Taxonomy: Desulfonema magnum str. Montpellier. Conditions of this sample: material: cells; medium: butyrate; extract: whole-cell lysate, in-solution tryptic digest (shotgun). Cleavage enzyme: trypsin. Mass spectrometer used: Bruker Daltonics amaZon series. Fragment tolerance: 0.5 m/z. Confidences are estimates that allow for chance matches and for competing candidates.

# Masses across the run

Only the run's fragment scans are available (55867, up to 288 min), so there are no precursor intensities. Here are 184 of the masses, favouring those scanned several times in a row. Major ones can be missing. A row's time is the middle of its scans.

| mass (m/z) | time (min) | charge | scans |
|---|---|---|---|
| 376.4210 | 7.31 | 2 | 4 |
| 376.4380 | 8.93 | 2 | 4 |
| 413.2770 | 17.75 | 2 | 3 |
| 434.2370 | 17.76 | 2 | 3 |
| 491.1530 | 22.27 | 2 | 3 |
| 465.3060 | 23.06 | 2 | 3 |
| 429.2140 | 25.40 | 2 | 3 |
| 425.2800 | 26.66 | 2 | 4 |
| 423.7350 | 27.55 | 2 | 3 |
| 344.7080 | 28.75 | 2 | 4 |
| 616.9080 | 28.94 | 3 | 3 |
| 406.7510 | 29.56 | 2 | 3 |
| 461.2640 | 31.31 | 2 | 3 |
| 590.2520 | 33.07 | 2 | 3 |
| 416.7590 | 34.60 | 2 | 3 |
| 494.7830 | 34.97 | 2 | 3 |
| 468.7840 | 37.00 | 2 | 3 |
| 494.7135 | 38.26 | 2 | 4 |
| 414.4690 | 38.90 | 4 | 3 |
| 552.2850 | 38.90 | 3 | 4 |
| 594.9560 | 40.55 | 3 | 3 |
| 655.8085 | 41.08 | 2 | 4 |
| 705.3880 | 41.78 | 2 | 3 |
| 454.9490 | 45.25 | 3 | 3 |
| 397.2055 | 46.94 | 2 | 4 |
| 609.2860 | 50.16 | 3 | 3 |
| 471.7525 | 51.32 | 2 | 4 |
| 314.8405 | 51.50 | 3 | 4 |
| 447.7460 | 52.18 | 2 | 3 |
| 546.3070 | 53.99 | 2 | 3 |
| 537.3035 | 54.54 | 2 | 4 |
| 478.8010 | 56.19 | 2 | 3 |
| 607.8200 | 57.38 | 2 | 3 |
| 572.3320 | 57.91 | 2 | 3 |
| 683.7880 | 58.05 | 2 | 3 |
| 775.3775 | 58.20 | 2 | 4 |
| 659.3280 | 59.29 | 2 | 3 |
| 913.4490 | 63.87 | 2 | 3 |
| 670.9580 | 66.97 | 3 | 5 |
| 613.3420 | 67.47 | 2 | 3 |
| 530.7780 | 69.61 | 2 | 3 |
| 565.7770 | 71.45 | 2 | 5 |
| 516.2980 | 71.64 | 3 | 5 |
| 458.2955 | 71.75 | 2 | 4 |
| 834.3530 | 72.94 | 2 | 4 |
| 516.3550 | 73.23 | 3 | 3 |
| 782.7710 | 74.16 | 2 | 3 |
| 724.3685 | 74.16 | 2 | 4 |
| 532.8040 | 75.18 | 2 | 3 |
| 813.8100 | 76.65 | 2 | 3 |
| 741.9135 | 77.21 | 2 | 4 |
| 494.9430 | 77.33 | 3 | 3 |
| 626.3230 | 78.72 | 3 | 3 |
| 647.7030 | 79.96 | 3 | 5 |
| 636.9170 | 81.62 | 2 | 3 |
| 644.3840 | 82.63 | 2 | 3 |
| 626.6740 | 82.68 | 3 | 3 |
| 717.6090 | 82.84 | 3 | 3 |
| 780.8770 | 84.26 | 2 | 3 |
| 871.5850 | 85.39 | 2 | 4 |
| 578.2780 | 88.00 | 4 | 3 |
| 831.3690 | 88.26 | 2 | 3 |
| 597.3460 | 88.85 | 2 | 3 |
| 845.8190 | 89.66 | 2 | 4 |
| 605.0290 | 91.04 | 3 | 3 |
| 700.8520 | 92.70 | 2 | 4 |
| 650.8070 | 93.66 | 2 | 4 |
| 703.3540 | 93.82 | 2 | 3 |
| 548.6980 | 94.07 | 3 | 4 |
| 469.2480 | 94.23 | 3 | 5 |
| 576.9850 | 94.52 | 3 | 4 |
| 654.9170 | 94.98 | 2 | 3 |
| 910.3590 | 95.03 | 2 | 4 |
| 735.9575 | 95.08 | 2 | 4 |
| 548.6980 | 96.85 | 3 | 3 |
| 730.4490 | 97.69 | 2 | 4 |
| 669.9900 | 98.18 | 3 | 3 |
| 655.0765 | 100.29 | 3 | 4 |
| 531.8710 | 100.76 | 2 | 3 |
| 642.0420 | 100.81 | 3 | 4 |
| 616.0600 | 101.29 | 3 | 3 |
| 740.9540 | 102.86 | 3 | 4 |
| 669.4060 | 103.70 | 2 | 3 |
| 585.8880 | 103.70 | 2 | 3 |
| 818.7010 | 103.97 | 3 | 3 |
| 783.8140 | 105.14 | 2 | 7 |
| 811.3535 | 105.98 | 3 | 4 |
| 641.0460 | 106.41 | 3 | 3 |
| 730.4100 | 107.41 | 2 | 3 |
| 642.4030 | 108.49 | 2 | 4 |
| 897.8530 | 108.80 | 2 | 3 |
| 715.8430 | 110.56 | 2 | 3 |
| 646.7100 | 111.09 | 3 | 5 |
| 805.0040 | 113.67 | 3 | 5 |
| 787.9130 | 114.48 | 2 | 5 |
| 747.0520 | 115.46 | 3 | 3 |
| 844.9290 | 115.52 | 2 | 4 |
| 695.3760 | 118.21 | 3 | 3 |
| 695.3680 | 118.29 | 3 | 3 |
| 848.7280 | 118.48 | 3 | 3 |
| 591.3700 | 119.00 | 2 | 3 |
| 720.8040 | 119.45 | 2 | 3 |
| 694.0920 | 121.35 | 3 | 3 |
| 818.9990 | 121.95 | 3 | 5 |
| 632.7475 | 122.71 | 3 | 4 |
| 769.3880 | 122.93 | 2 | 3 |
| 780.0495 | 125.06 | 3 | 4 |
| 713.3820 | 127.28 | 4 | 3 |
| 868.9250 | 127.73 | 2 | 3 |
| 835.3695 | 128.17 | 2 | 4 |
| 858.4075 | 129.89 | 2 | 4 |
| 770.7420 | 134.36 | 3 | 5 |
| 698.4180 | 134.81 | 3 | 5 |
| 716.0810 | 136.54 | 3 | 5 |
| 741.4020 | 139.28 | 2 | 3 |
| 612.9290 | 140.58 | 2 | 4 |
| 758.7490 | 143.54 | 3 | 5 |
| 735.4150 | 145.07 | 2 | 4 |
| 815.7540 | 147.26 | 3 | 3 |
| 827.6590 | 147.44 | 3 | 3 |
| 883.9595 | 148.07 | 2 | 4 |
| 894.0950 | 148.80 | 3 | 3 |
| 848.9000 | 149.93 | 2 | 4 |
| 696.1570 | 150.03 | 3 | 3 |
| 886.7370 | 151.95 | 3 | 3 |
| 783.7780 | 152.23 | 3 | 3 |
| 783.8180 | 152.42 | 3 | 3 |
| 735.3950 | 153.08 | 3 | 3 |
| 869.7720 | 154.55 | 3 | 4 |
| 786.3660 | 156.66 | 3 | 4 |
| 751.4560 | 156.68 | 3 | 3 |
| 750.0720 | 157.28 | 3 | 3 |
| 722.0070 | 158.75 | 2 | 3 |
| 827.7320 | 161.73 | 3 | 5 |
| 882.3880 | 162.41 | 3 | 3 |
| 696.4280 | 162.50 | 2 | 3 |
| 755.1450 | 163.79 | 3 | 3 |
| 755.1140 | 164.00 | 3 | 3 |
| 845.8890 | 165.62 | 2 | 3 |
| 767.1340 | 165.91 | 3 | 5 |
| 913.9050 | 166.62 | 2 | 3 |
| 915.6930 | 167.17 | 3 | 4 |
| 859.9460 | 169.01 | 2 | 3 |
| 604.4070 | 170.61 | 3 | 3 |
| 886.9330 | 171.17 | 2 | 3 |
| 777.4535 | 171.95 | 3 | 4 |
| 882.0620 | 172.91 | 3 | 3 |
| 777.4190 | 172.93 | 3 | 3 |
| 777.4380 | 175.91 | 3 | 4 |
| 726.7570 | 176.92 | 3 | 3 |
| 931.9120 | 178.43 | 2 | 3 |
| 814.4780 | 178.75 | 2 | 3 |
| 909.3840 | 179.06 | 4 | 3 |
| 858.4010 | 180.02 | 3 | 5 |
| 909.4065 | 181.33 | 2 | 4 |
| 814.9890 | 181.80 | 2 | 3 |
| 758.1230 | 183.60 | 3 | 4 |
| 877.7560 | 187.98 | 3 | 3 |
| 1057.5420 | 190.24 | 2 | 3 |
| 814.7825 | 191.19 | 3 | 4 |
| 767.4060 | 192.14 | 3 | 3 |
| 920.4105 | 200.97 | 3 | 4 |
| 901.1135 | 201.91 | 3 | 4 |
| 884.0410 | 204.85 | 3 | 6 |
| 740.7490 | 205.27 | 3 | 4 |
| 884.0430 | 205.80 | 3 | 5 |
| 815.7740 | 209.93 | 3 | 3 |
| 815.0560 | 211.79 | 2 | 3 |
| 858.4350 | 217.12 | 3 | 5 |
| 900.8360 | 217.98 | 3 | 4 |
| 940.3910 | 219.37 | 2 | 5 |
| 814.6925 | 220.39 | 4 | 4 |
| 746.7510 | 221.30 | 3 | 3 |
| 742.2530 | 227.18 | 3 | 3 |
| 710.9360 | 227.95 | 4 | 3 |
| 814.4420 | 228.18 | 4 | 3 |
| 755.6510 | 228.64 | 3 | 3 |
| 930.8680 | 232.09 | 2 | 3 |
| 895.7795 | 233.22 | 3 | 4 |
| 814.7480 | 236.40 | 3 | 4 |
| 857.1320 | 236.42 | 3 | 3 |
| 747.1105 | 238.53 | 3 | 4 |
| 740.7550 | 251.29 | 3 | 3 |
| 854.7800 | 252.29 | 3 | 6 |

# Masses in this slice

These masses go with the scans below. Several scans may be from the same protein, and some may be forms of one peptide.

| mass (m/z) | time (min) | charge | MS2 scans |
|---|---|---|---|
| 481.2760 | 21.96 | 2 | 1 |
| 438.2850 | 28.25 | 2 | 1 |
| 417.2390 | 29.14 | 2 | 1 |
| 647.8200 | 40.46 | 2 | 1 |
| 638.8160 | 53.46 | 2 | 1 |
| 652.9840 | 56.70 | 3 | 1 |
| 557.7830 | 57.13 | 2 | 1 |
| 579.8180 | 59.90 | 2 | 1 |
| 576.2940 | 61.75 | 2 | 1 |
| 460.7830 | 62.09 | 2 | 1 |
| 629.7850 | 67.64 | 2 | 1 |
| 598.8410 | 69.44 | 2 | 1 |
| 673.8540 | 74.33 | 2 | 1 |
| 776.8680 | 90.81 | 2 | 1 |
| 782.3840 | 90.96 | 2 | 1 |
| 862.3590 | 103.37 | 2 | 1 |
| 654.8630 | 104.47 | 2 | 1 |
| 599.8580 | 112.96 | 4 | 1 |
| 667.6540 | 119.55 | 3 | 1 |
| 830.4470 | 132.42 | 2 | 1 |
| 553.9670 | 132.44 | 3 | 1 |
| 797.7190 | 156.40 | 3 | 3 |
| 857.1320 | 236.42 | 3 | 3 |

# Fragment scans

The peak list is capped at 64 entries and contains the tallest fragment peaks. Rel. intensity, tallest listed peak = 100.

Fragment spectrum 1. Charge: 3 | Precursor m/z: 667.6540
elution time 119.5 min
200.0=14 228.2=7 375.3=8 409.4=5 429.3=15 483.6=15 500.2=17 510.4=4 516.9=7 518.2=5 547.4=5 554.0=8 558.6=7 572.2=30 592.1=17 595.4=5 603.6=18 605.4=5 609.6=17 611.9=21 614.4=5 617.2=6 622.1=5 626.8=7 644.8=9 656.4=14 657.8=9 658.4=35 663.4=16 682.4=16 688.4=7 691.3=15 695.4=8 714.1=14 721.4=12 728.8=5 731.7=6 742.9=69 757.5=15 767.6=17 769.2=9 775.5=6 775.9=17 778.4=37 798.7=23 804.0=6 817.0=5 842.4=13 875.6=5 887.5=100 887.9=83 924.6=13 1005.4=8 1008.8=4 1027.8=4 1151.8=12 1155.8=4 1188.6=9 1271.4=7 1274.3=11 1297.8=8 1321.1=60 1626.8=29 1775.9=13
Peak annotations:
887.5,y17++
742.9,y14++
778.4,y15++
1626.8,y16
592.1,y17+++
500.2,b5-NH3
775.9,b15-H2O++
483.6,y9++
429.3,b4-NH3
200.0,a2
375.3,b3
554.0,b11++
228.2,b2
518.2,b10++
Peptide matches:
1) NIFAAGDC[+57.0215]ADALHLVTGQK (strong)

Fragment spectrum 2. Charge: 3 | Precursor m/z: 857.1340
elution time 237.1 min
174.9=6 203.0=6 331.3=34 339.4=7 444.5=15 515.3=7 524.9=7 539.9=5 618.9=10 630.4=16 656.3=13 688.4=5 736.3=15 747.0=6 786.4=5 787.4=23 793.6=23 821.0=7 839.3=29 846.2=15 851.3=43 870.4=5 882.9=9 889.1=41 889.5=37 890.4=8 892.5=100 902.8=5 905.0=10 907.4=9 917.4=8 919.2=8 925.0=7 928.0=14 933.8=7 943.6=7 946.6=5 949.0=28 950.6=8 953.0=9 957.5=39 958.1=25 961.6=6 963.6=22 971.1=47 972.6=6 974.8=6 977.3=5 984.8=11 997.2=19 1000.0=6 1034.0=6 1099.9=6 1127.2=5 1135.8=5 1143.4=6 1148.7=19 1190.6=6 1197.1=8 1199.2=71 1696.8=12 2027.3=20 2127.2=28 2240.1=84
Peak annotations:
892.5,y8
851.3,prec-H2O+++
889.1,b18++
957.5,y18++ or a10
331.3,y3
839.3,b17++
949.0,y18-H2O++ or y18-NH3++
787.4,b8
963.6,y9
2027.3,y19
1148.7,b23++
630.4,y6
444.5,y4
736.3,y14++
656.3,b7
1190.6,y11
747.0,b15++
961.6,b19-H2O++
946.6,y9-NH3
Peptide matches:
1) EVGEGAIMPTIPAILNAVYDAIGVR (very strong)

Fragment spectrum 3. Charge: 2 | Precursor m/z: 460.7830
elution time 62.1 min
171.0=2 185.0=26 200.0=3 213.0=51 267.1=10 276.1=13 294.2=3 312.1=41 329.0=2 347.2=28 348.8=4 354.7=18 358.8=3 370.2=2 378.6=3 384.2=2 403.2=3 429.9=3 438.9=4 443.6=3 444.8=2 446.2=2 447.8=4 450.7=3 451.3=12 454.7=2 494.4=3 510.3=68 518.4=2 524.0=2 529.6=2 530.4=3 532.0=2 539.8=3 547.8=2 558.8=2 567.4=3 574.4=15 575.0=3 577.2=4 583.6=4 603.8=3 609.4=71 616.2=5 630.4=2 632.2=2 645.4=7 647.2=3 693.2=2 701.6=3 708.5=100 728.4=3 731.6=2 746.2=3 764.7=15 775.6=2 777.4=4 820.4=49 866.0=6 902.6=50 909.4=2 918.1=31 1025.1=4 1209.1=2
Peak annotations:
708.5,y6
609.4,y5
510.3,y4
213.0,b2
312.1,b3
347.2,y3
185.0,a2
354.7,y6++
574.4,b5
276.1,y2
645.4,b6
728.4,b7-H2O
294.2,b3-H2O
Peptide matches:
1) VLVVYATR (very strong)

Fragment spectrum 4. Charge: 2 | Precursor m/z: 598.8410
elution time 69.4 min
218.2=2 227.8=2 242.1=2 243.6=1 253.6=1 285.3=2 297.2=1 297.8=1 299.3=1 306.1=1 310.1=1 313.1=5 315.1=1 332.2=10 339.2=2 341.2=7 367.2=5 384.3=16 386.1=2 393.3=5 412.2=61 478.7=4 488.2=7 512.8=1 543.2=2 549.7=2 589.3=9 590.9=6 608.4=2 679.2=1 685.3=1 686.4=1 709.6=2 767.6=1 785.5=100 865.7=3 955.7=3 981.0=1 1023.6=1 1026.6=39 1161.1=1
Peak annotations:
785.5,y8
412.2,b5
1026.6,y11
384.3,a5
332.2,y3
589.3,y6
488.2,y5
393.3,y8++
955.7,y10
865.7,b10
549.7,y12++
709.6,b8
608.4,b7
218.2,y2
Peptide matches:
1) VAAGLPVTGVNAK (very strong)

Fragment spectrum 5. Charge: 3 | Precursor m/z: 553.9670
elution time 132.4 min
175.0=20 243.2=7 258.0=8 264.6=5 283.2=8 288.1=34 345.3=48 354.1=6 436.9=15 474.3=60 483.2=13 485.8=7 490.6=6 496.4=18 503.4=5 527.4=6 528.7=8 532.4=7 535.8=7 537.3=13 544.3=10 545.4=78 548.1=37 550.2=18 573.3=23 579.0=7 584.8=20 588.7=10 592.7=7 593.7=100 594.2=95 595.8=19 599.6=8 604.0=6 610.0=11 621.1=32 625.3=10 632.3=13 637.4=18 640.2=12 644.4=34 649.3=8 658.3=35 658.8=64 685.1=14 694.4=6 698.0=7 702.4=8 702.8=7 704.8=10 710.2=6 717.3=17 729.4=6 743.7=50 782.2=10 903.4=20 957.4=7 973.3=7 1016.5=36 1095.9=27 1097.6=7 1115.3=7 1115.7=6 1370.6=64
Peak annotations:
593.7,b12++
545.4,y5
658.8,b13++
474.3,y4
743.7,b15++
345.3,y3
548.1,prec-H2O+++
1016.5,b10
644.4,y6
288.1,b3
903.4,b9
584.8,b12-H2O++
717.3,b7
436.9,y8++
528.7,y10++
649.3,b13-H2O++
1097.6,b11-H2O
527.4,y5-H2O
1115.7,b11
Peptide matches:
1) TGETQSIADLVAEGIR (very strong)

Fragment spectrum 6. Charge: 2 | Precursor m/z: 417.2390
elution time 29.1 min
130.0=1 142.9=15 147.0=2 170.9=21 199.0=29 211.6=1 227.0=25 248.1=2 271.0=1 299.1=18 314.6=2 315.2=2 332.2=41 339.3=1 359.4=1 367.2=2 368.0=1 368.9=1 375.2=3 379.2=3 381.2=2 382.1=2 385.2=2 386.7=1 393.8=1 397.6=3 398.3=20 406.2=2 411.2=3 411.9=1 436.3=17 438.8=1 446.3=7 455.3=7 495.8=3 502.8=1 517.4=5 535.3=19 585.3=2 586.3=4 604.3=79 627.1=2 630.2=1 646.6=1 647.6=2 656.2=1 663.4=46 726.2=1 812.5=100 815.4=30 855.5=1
Peak annotations:
663.4,y6
332.2,y6++
398.3,b4
535.3,y5
299.1,b3
436.3,y4
455.3,b5
517.4,y5-H2O
586.3,b6
379.2,y3
248.1,y2
Peptide matches:
1) AVQVGMTK (very strong)

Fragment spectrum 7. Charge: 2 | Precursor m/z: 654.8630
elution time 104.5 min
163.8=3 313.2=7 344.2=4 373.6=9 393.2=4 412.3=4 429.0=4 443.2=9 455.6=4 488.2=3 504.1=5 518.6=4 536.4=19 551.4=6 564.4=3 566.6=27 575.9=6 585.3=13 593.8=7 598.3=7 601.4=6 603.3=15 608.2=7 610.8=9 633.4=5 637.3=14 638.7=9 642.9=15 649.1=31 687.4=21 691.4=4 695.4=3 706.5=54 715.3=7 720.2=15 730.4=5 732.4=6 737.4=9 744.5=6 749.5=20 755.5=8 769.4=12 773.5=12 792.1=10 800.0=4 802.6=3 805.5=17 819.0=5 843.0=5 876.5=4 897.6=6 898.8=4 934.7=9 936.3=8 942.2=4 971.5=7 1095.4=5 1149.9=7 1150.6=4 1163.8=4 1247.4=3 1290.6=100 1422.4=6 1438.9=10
Peak annotations:
706.5,y6
649.1,y5
536.4,y4
805.5,y7
603.3,b6
585.3,b6-H2O
773.5,b8
934.7,y8
373.6,y3
936.3,b9
755.5,b8-H2O
575.9,y10++
504.1,b5
1150.6,y10
Peptide matches:
1) TGSEEVGIYLLK (very strong)

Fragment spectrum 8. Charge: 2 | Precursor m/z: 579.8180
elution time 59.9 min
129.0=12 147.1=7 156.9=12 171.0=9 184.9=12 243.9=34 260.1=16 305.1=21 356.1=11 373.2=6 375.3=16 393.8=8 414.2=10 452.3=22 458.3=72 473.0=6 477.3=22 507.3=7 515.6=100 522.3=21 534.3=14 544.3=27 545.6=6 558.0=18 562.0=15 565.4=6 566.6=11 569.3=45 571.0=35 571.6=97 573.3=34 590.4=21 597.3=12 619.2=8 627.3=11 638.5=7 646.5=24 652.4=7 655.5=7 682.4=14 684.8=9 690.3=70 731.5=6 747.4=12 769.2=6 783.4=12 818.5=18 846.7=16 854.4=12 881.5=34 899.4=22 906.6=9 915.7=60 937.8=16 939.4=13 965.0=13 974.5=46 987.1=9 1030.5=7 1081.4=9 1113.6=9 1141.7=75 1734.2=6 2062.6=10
Peak annotations:
515.6,y10++
458.3,y9++
915.7,y9
569.3,b6
571.0,prec-H2O++
573.3,y6-NH3
243.9,b3
477.3,y5
305.1,y3
590.4,y6
818.5,y8
682.4,b7
129.0,b2
854.4,b9
783.4,b8
147.1,y1
1030.5,y10
Peptide matches:
1) GADPDIITASAK (very strong)

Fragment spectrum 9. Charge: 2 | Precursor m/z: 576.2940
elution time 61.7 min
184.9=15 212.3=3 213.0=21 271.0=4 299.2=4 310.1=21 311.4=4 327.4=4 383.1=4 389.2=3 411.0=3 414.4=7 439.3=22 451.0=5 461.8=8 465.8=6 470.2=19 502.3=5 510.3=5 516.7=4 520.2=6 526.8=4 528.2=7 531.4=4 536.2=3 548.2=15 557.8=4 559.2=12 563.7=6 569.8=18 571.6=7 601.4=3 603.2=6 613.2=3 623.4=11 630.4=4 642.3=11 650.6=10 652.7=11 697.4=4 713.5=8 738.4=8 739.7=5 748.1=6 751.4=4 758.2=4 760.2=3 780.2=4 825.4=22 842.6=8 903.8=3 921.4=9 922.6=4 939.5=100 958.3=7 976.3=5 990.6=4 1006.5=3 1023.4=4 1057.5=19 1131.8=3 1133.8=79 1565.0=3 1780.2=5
Peak annotations:
939.5,y8
439.3,y3
825.4,y7
310.1,y2 or b3-NH3
213.0,b2
470.2,y8++
184.9,a2
623.4,y5
642.3,b6
921.4,y8-H2O
738.4,y6
842.6,b8
713.5,b7
414.4,b4
510.3,y4
299.2,a3
327.4,b3
526.8,y9++
Peptide matches:
1) VINSDLAEYK (very strong)

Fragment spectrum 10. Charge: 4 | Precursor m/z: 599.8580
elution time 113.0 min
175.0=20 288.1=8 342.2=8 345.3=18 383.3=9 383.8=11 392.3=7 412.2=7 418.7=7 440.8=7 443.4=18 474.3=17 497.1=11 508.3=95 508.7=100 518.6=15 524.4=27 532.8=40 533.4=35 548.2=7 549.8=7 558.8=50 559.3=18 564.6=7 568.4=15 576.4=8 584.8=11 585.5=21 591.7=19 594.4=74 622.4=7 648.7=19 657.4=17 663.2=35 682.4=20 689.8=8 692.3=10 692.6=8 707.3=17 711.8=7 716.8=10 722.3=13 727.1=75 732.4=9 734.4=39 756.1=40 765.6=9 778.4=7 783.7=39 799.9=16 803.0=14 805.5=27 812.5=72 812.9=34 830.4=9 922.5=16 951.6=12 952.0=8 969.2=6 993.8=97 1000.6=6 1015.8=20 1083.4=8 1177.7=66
Peak annotations: none
Peptide matches: no peptide assigned

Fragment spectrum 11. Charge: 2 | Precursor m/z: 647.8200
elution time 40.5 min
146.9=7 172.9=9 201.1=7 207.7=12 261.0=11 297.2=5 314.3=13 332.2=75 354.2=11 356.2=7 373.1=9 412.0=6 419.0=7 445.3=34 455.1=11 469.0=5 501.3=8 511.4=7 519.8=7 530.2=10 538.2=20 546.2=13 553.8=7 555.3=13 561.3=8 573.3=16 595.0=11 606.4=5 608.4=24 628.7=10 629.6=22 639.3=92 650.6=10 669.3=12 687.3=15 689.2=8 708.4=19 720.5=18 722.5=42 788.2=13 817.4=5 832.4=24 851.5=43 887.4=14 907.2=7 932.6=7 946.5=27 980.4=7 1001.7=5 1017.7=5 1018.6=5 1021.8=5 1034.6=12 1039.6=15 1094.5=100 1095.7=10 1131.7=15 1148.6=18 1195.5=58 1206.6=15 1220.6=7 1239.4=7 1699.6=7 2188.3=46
Peak annotations:
1094.5,y9
639.3,prec-H2O++
332.2,y3
1195.5,y10
851.5,y7
722.5,y6
445.3,y4
946.5,b8-NH3
832.4,b7-H2O
608.4,y5
1148.6,b10
573.3,b5
687.3,b6
555.3,b5-H2O
314.3,y3-H2O
669.3,b6-H2O
1034.6,b9
1095.7,y9 isotope
980.4,y8
201.1,b2
1017.7,b9-NH3
297.2,b3-H2O
Peptide matches:
1) VTNEENYIANK (very strong)

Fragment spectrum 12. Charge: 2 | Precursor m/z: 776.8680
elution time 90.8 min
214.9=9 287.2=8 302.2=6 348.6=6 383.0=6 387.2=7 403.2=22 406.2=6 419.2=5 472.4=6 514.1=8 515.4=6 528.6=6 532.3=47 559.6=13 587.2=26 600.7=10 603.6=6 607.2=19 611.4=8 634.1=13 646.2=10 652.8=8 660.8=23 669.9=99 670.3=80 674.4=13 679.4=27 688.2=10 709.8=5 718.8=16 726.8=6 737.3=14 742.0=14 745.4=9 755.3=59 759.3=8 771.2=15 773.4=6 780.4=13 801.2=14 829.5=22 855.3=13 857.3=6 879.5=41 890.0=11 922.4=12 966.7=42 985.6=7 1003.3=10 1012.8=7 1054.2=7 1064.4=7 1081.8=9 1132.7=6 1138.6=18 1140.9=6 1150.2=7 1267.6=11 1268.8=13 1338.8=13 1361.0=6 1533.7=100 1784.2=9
Peak annotations:
669.9,y12++
755.3,b8-H2O
532.3,y4
966.7,y8
879.5,y7
679.4,y5
587.2,b6
403.2,y3
1138.6,y10
674.4,b7
780.4,y6
1338.8,y12
1267.6,y11
1003.3,b10-H2O
745.4,a8
214.9,b2
1081.8,y9
287.2,y2-NH3
387.2,a4
1064.4,y9-NH3
472.4,b5
1132.7,b11-H2O
773.4,b8
515.4,y4-NH3
Peptide matches:
1) TLAEGDSVTFEVER (very strong)

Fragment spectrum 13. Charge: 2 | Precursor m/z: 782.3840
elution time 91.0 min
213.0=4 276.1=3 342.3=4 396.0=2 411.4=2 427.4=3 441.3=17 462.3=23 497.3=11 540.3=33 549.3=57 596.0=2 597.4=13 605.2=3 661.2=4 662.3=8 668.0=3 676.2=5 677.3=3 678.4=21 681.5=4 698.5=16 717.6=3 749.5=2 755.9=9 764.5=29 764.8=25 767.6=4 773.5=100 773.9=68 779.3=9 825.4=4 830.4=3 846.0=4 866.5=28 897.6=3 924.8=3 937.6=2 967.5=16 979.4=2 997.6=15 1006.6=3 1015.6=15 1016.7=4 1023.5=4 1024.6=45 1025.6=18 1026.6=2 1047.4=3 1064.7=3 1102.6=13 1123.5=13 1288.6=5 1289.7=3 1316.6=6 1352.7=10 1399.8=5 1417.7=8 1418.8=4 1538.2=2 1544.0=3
Peak annotations:
773.5,prec-H2O++
549.3,y4
1024.6,y9
540.3,b5
866.5,y7
462.3,y3
678.4,y5
1025.6,y9 isotope
441.3,b4
967.5,y8
698.5,b7
1015.6,b10
997.6,b10-H2O
1102.6,b11
1123.5,y10
597.4,b6
779.3,y6
1417.7,b13
1399.8,b13-H2O
1288.6,b12
1418.8,b13 isotope
767.6,b8-H2O
1016.7,b10 isotope
342.3,b3
276.1,y2
1289.7,b12 isotope
1006.6,y9-H2O
Peptide matches:
1) VIEVVGTSTESWEK (very strong)

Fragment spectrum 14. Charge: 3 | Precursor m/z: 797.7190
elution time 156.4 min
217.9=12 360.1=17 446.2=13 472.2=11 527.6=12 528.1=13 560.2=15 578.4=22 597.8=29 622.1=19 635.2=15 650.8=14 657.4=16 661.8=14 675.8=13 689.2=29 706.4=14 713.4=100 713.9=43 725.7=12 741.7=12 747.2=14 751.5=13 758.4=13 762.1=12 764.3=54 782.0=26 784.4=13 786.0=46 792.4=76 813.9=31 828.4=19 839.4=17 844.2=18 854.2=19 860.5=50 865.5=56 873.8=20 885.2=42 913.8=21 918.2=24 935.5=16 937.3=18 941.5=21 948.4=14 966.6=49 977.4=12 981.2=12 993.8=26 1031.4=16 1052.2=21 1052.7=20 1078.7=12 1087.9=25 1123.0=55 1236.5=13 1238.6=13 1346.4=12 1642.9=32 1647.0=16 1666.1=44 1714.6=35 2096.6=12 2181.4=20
Peak annotations:
713.4,b14++
865.5,y8
1123.0,b22++
764.3,b15++
966.6,y9
885.2,b17++
597.8,b12-H2O++
1087.9,b21++
578.4,b11++
941.5,b9
1052.2,b20++
828.4,b8
360.1,y4
948.4,y9-H2O
1236.5,y12
528.1,b10++
751.5,y7
1078.7,b21-H2O++
Peptide matches:
1) NPDDTITAIITGNVTNEDFAAAK (strong)

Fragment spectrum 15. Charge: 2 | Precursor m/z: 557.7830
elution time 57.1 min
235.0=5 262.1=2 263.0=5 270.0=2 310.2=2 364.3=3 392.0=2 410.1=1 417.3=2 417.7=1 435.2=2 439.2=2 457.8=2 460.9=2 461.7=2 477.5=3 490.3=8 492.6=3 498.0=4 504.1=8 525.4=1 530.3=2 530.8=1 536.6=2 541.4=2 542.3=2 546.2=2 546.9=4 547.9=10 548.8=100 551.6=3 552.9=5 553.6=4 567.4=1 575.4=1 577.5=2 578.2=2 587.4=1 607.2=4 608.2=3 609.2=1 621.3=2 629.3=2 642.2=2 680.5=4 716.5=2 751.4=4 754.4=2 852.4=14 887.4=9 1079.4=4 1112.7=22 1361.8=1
Peak annotations:
548.8,prec-H2O++
852.4,y7
263.0,b2
235.0,a2
680.5,y5
751.4,y6
364.3,b3
435.2,b4
439.2,y3
Peptide matches:
1) VYTAIQEYK (very strong)

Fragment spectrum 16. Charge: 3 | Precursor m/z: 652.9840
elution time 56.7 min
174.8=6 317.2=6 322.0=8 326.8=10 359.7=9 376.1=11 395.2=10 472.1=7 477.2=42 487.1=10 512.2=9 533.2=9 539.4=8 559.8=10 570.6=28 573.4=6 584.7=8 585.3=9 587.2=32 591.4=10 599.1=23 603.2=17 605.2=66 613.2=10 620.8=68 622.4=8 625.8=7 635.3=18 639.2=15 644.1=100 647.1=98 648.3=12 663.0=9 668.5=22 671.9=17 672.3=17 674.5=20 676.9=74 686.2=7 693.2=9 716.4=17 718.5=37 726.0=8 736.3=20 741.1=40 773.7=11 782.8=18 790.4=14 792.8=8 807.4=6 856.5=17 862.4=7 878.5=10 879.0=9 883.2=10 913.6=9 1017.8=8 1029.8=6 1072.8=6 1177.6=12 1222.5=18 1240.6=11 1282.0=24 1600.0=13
Peak annotations:
647.1,prec-H2O+++
676.9,b12++
620.8,b11++
605.2,y5
477.2,y4
741.1,b13++
718.5,y6
587.2,y5-H2O
736.3,y13++
782.8,b14-NH3++ or b14-H2O++
856.5,y15++
376.1,y3
395.2,y7++
487.1,b4
913.6,y16++
359.7,y6++
585.3,b10++
322.0,b5++
Peptide matches:
1) MNLQRPNANEAIQTSNR (very strong)

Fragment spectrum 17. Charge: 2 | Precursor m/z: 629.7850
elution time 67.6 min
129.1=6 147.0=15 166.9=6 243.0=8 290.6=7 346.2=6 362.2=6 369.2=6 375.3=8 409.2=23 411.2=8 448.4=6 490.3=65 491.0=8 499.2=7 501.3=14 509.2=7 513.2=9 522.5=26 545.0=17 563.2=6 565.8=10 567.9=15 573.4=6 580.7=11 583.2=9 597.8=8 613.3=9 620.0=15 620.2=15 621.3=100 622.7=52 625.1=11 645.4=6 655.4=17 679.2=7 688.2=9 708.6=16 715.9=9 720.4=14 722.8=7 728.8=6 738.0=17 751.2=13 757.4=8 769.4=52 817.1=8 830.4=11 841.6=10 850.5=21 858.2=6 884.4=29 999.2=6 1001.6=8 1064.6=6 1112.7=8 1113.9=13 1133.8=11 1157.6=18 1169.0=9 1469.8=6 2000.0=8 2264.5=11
Peak annotations:
490.3,b4 or y4-H2O
769.4,y6
884.4,y7
409.2,y3
850.5,b7
655.4,y5
147.0,y1
751.2,b6
565.8,y9++
243.0,b2-NH3
1112.7,b9
375.3,b3
129.1,y1-H2O
999.2,y8
Peptide matches:
1) KMDDNFVMMK (very strong)

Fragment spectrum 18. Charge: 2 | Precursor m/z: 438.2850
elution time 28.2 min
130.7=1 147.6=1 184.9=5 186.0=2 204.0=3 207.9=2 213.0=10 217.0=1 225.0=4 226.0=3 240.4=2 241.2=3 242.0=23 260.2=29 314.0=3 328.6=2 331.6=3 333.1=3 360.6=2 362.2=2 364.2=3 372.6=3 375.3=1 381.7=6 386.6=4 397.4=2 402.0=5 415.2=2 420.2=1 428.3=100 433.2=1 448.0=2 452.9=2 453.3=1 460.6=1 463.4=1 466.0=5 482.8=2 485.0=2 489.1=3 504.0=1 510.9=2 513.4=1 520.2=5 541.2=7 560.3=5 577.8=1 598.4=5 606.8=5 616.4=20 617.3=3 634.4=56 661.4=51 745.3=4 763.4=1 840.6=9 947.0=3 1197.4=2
Peak annotations: none
Peptide matches: no peptide assigned

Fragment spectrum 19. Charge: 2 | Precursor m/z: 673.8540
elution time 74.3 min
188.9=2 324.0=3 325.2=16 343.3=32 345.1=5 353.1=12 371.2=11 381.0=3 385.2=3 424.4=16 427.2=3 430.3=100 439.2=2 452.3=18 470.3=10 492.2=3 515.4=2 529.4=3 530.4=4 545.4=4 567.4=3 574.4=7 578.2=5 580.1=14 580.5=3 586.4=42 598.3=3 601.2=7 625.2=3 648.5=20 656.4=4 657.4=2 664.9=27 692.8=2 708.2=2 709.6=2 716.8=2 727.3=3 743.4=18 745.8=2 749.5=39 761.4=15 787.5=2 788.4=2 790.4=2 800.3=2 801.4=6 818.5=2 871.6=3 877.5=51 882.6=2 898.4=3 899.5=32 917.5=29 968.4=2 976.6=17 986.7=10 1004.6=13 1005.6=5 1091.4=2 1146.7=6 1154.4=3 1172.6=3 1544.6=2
Peak annotations:
430.3,y4
877.5,y8
586.4,y6
749.5,y7
899.5,b9-H2O
343.3,y3
917.5,b9
664.9,prec-H2O++
452.3,b5-H2O
743.4,b7-H2O
976.6,y9
325.2,y3-H2O
761.4,b7
1004.6,b10
353.1,b4-H2O
371.2,b4
470.3,b5
1146.7,y11
801.4,b8-NH3
1005.6,b10 isotope
545.4,y10++
1172.6,b12
598.3,b6
529.4,y5
439.2,y8++
818.5,b8
Peptide matches:
1) EAGLVQYGVSPAR (very strong)

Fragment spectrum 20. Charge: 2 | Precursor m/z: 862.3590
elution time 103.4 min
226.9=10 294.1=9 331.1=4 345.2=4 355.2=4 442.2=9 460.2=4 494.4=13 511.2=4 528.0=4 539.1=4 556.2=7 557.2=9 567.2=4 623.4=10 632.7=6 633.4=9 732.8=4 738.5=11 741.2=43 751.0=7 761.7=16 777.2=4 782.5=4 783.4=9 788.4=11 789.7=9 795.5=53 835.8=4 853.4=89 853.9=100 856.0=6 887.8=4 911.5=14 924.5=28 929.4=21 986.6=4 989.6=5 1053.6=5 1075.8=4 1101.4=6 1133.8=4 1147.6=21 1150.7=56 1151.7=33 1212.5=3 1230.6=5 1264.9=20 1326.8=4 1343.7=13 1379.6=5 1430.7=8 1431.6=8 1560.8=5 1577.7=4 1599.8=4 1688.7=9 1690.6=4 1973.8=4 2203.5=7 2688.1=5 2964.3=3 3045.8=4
Peak annotations:
853.9,prec-H2O++
1150.7,y10
795.5,y7
741.2,y13++
1151.7,y10 isotope
924.5,y8
929.4,b8
1264.9,y11
911.5,b8-H2O
1343.7,b12
494.4,y4
738.5,y6
623.4,y5
557.2,b5-NH3
442.2,b4-H2O
294.1,y2
783.4,b7-NH3
1430.7,b13
1431.6,b13 isotope
556.2,b5-H2O
1101.4,b10
1379.6,y12
1560.8,b14-NH3
1053.6,y9
1230.6,b11
345.2,b3
986.6,b9
1577.7,b14
460.2,b4
782.5,b7-H2O
1212.5,b11-H2O
Peptide matches:
1) GWTDNPEEGDELSFK (very strong)

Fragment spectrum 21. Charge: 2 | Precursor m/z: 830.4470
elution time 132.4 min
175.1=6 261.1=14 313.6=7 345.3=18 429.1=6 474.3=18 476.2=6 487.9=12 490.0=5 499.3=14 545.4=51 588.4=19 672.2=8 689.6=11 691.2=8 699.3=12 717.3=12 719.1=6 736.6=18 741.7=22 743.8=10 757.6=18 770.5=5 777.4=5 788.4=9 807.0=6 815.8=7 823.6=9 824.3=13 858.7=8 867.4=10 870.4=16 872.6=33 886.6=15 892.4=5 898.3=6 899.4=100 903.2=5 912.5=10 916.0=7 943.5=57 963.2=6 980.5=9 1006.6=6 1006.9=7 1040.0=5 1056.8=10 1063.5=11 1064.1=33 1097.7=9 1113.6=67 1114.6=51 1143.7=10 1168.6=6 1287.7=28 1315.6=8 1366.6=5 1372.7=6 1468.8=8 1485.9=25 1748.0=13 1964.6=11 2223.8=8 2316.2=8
The same neutral mass as scan 5, at another charge and at about the same time. Shared peaks include that scan's b7, y3, y4 and y5.
Peak annotations:
943.5,y9
545.4,y5
872.6,y8
1287.7,a13
1485.9,b15
345.3,y3
474.3,y4
757.6,y7
499.3,b5-H2O
699.3,b7-H2O
717.3,b7
1143.7,y11
1056.8,y10
1097.7,b11-H2O
788.4,b8
1468.8,b15-NH3
1315.6,b13
175.1,y1
1168.6,b12-H2O
1372.7,b14
770.5,b8-H2O
Peptide matches:
1) TGETQSIADLVAEGIR (very strong)

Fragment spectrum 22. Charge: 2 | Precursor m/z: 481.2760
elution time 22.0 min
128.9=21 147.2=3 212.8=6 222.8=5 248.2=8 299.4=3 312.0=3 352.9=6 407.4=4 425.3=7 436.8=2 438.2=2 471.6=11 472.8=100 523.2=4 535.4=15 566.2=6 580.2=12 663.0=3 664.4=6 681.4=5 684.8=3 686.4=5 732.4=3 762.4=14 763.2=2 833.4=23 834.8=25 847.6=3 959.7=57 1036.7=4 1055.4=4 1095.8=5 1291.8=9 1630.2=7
Peak annotations:
833.4,y8
128.9,y1-H2O
535.4,y5
762.4,y7
248.2,y2
566.2,b6-NH3
686.4,a7
299.4,b3
147.2,y1
763.2,y7 isotope
Peptide matches:
1) KAVQVGMTK (very strong)

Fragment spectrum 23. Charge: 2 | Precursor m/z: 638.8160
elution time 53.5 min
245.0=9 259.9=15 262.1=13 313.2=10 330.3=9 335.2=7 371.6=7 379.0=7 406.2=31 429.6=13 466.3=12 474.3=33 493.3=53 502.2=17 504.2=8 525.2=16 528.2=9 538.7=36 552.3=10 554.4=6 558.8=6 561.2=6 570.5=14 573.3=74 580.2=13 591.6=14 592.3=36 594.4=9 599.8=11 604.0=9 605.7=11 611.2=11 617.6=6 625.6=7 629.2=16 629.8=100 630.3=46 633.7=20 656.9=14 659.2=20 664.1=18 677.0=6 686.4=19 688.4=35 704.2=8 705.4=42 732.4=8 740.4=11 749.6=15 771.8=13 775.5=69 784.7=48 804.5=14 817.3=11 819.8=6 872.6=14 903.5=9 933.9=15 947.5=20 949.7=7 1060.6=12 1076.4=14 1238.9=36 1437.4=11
Peak annotations:
629.8,prec-H2O++
573.3,y5
775.5,y7
538.7,y10++
688.4,y6
474.3,y9++ or a5
947.5,y9
502.2,b5
704.2,b7
561.2,a6
Peptide matches:
1) SLETASDPESIK (strong)

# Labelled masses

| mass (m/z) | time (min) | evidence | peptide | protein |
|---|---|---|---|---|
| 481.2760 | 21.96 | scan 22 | KAVQVGMTK | Uncharacterized protein (A0A975BS28) |
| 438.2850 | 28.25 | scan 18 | unassigned | - |
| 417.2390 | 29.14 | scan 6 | AVQVGMTK | Uncharacterized protein (A0A975BS28) |
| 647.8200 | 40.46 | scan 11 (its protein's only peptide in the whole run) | VTNEENYIANK | Formate dehydrogenase domain-containing protein (A0A975BL60) (rests on one peptide) |
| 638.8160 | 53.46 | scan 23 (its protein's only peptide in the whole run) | SLETASDPESIK | pheS (rests on one peptide) |
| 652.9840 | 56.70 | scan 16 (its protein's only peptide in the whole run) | MNLQRPNANEAIQTSNR | Glutamate synthase domain-containing protein (A0A975BS83) (rests on one peptide) |
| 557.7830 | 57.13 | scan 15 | VYTAIQEYK | hcrA |
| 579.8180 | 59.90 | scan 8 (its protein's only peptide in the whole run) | GADPDIITASAK | leuA (rests on one peptide) |
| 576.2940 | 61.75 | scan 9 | VINSDLAEYK | hcrA |
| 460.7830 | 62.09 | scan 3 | VLVVYATR | Flavodoxin domain-containing protein (A0A975BVG1) |
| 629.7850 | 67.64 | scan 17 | KMDDNFVMMK | Uncharacterized protein (A0A975BNW1) |
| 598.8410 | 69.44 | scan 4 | VAAGLPVTGVNAK | Dockerin domain-containing protein (A0A975BHP6) |
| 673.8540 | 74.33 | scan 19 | EAGLVQYGVSPAR | hcrA |
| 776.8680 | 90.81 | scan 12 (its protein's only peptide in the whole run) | TLAEGDSVTFEVER | cspA3 (rests on one peptide) |
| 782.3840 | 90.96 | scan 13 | VIEVVGTSTESWEK | Dodecin domain-containing protein (A0A975BXF4) |
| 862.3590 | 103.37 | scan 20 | GWTDNPEEGDELSFK | hcrA |
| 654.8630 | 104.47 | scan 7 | TGSEEVGIYLLK | Dockerin domain-containing protein (A0A975BHP6) |
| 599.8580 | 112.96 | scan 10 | unassigned | - |
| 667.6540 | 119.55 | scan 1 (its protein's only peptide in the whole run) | NIFAAGDC[+57.0215]ADALHLVTGQK | FAD-dependent pyridine nucleotide-disulfide oxidoreductase (A0A975GNI0) (rests on one peptide) |
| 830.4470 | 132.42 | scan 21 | TGETQSIADLVAEGIR | Flavodoxin domain-containing protein (A0A975BVG1) |
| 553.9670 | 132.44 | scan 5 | TGETQSIADLVAEGIR | Flavodoxin domain-containing protein (A0A975BVG1) |
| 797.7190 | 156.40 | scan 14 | NPDDTITAIITGNVTNEDFAAAK | Dockerin domain-containing protein (A0A975BHP6) |
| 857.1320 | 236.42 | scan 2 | EVGEGAIMPTIPAILNAVYDAIGVR | hcrA |

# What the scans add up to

- Scans 2, 9, 15, 19 and 20: 5 peptides of 4-hydroxybenzoyl-CoA reductase, alpha subunit (hcrA, A0A975BW57). These scans cover residues 72-84, 583-597, 702-711, 739-763 and 774-782 of its 786 residues.
- Scans 3, 5 and 21: 2 peptides of Flavodoxin domain-containing protein (dnm_085590, A0A975BVG1). These scans cover residues 4-27 of its 145 residues.
- Scans 4, 7 and 14: 3 peptides of Dockerin domain-containing protein (dnm_014860, A0A975BHP6). These scans cover residues 58-69, 201-223 and 414-426 of its 450 residues.
- Scans 6 and 22: 2 peptides of Uncharacterized protein (dnm_066050, A0A975BS28). These scans cover residues 34-42 of its 110 residues.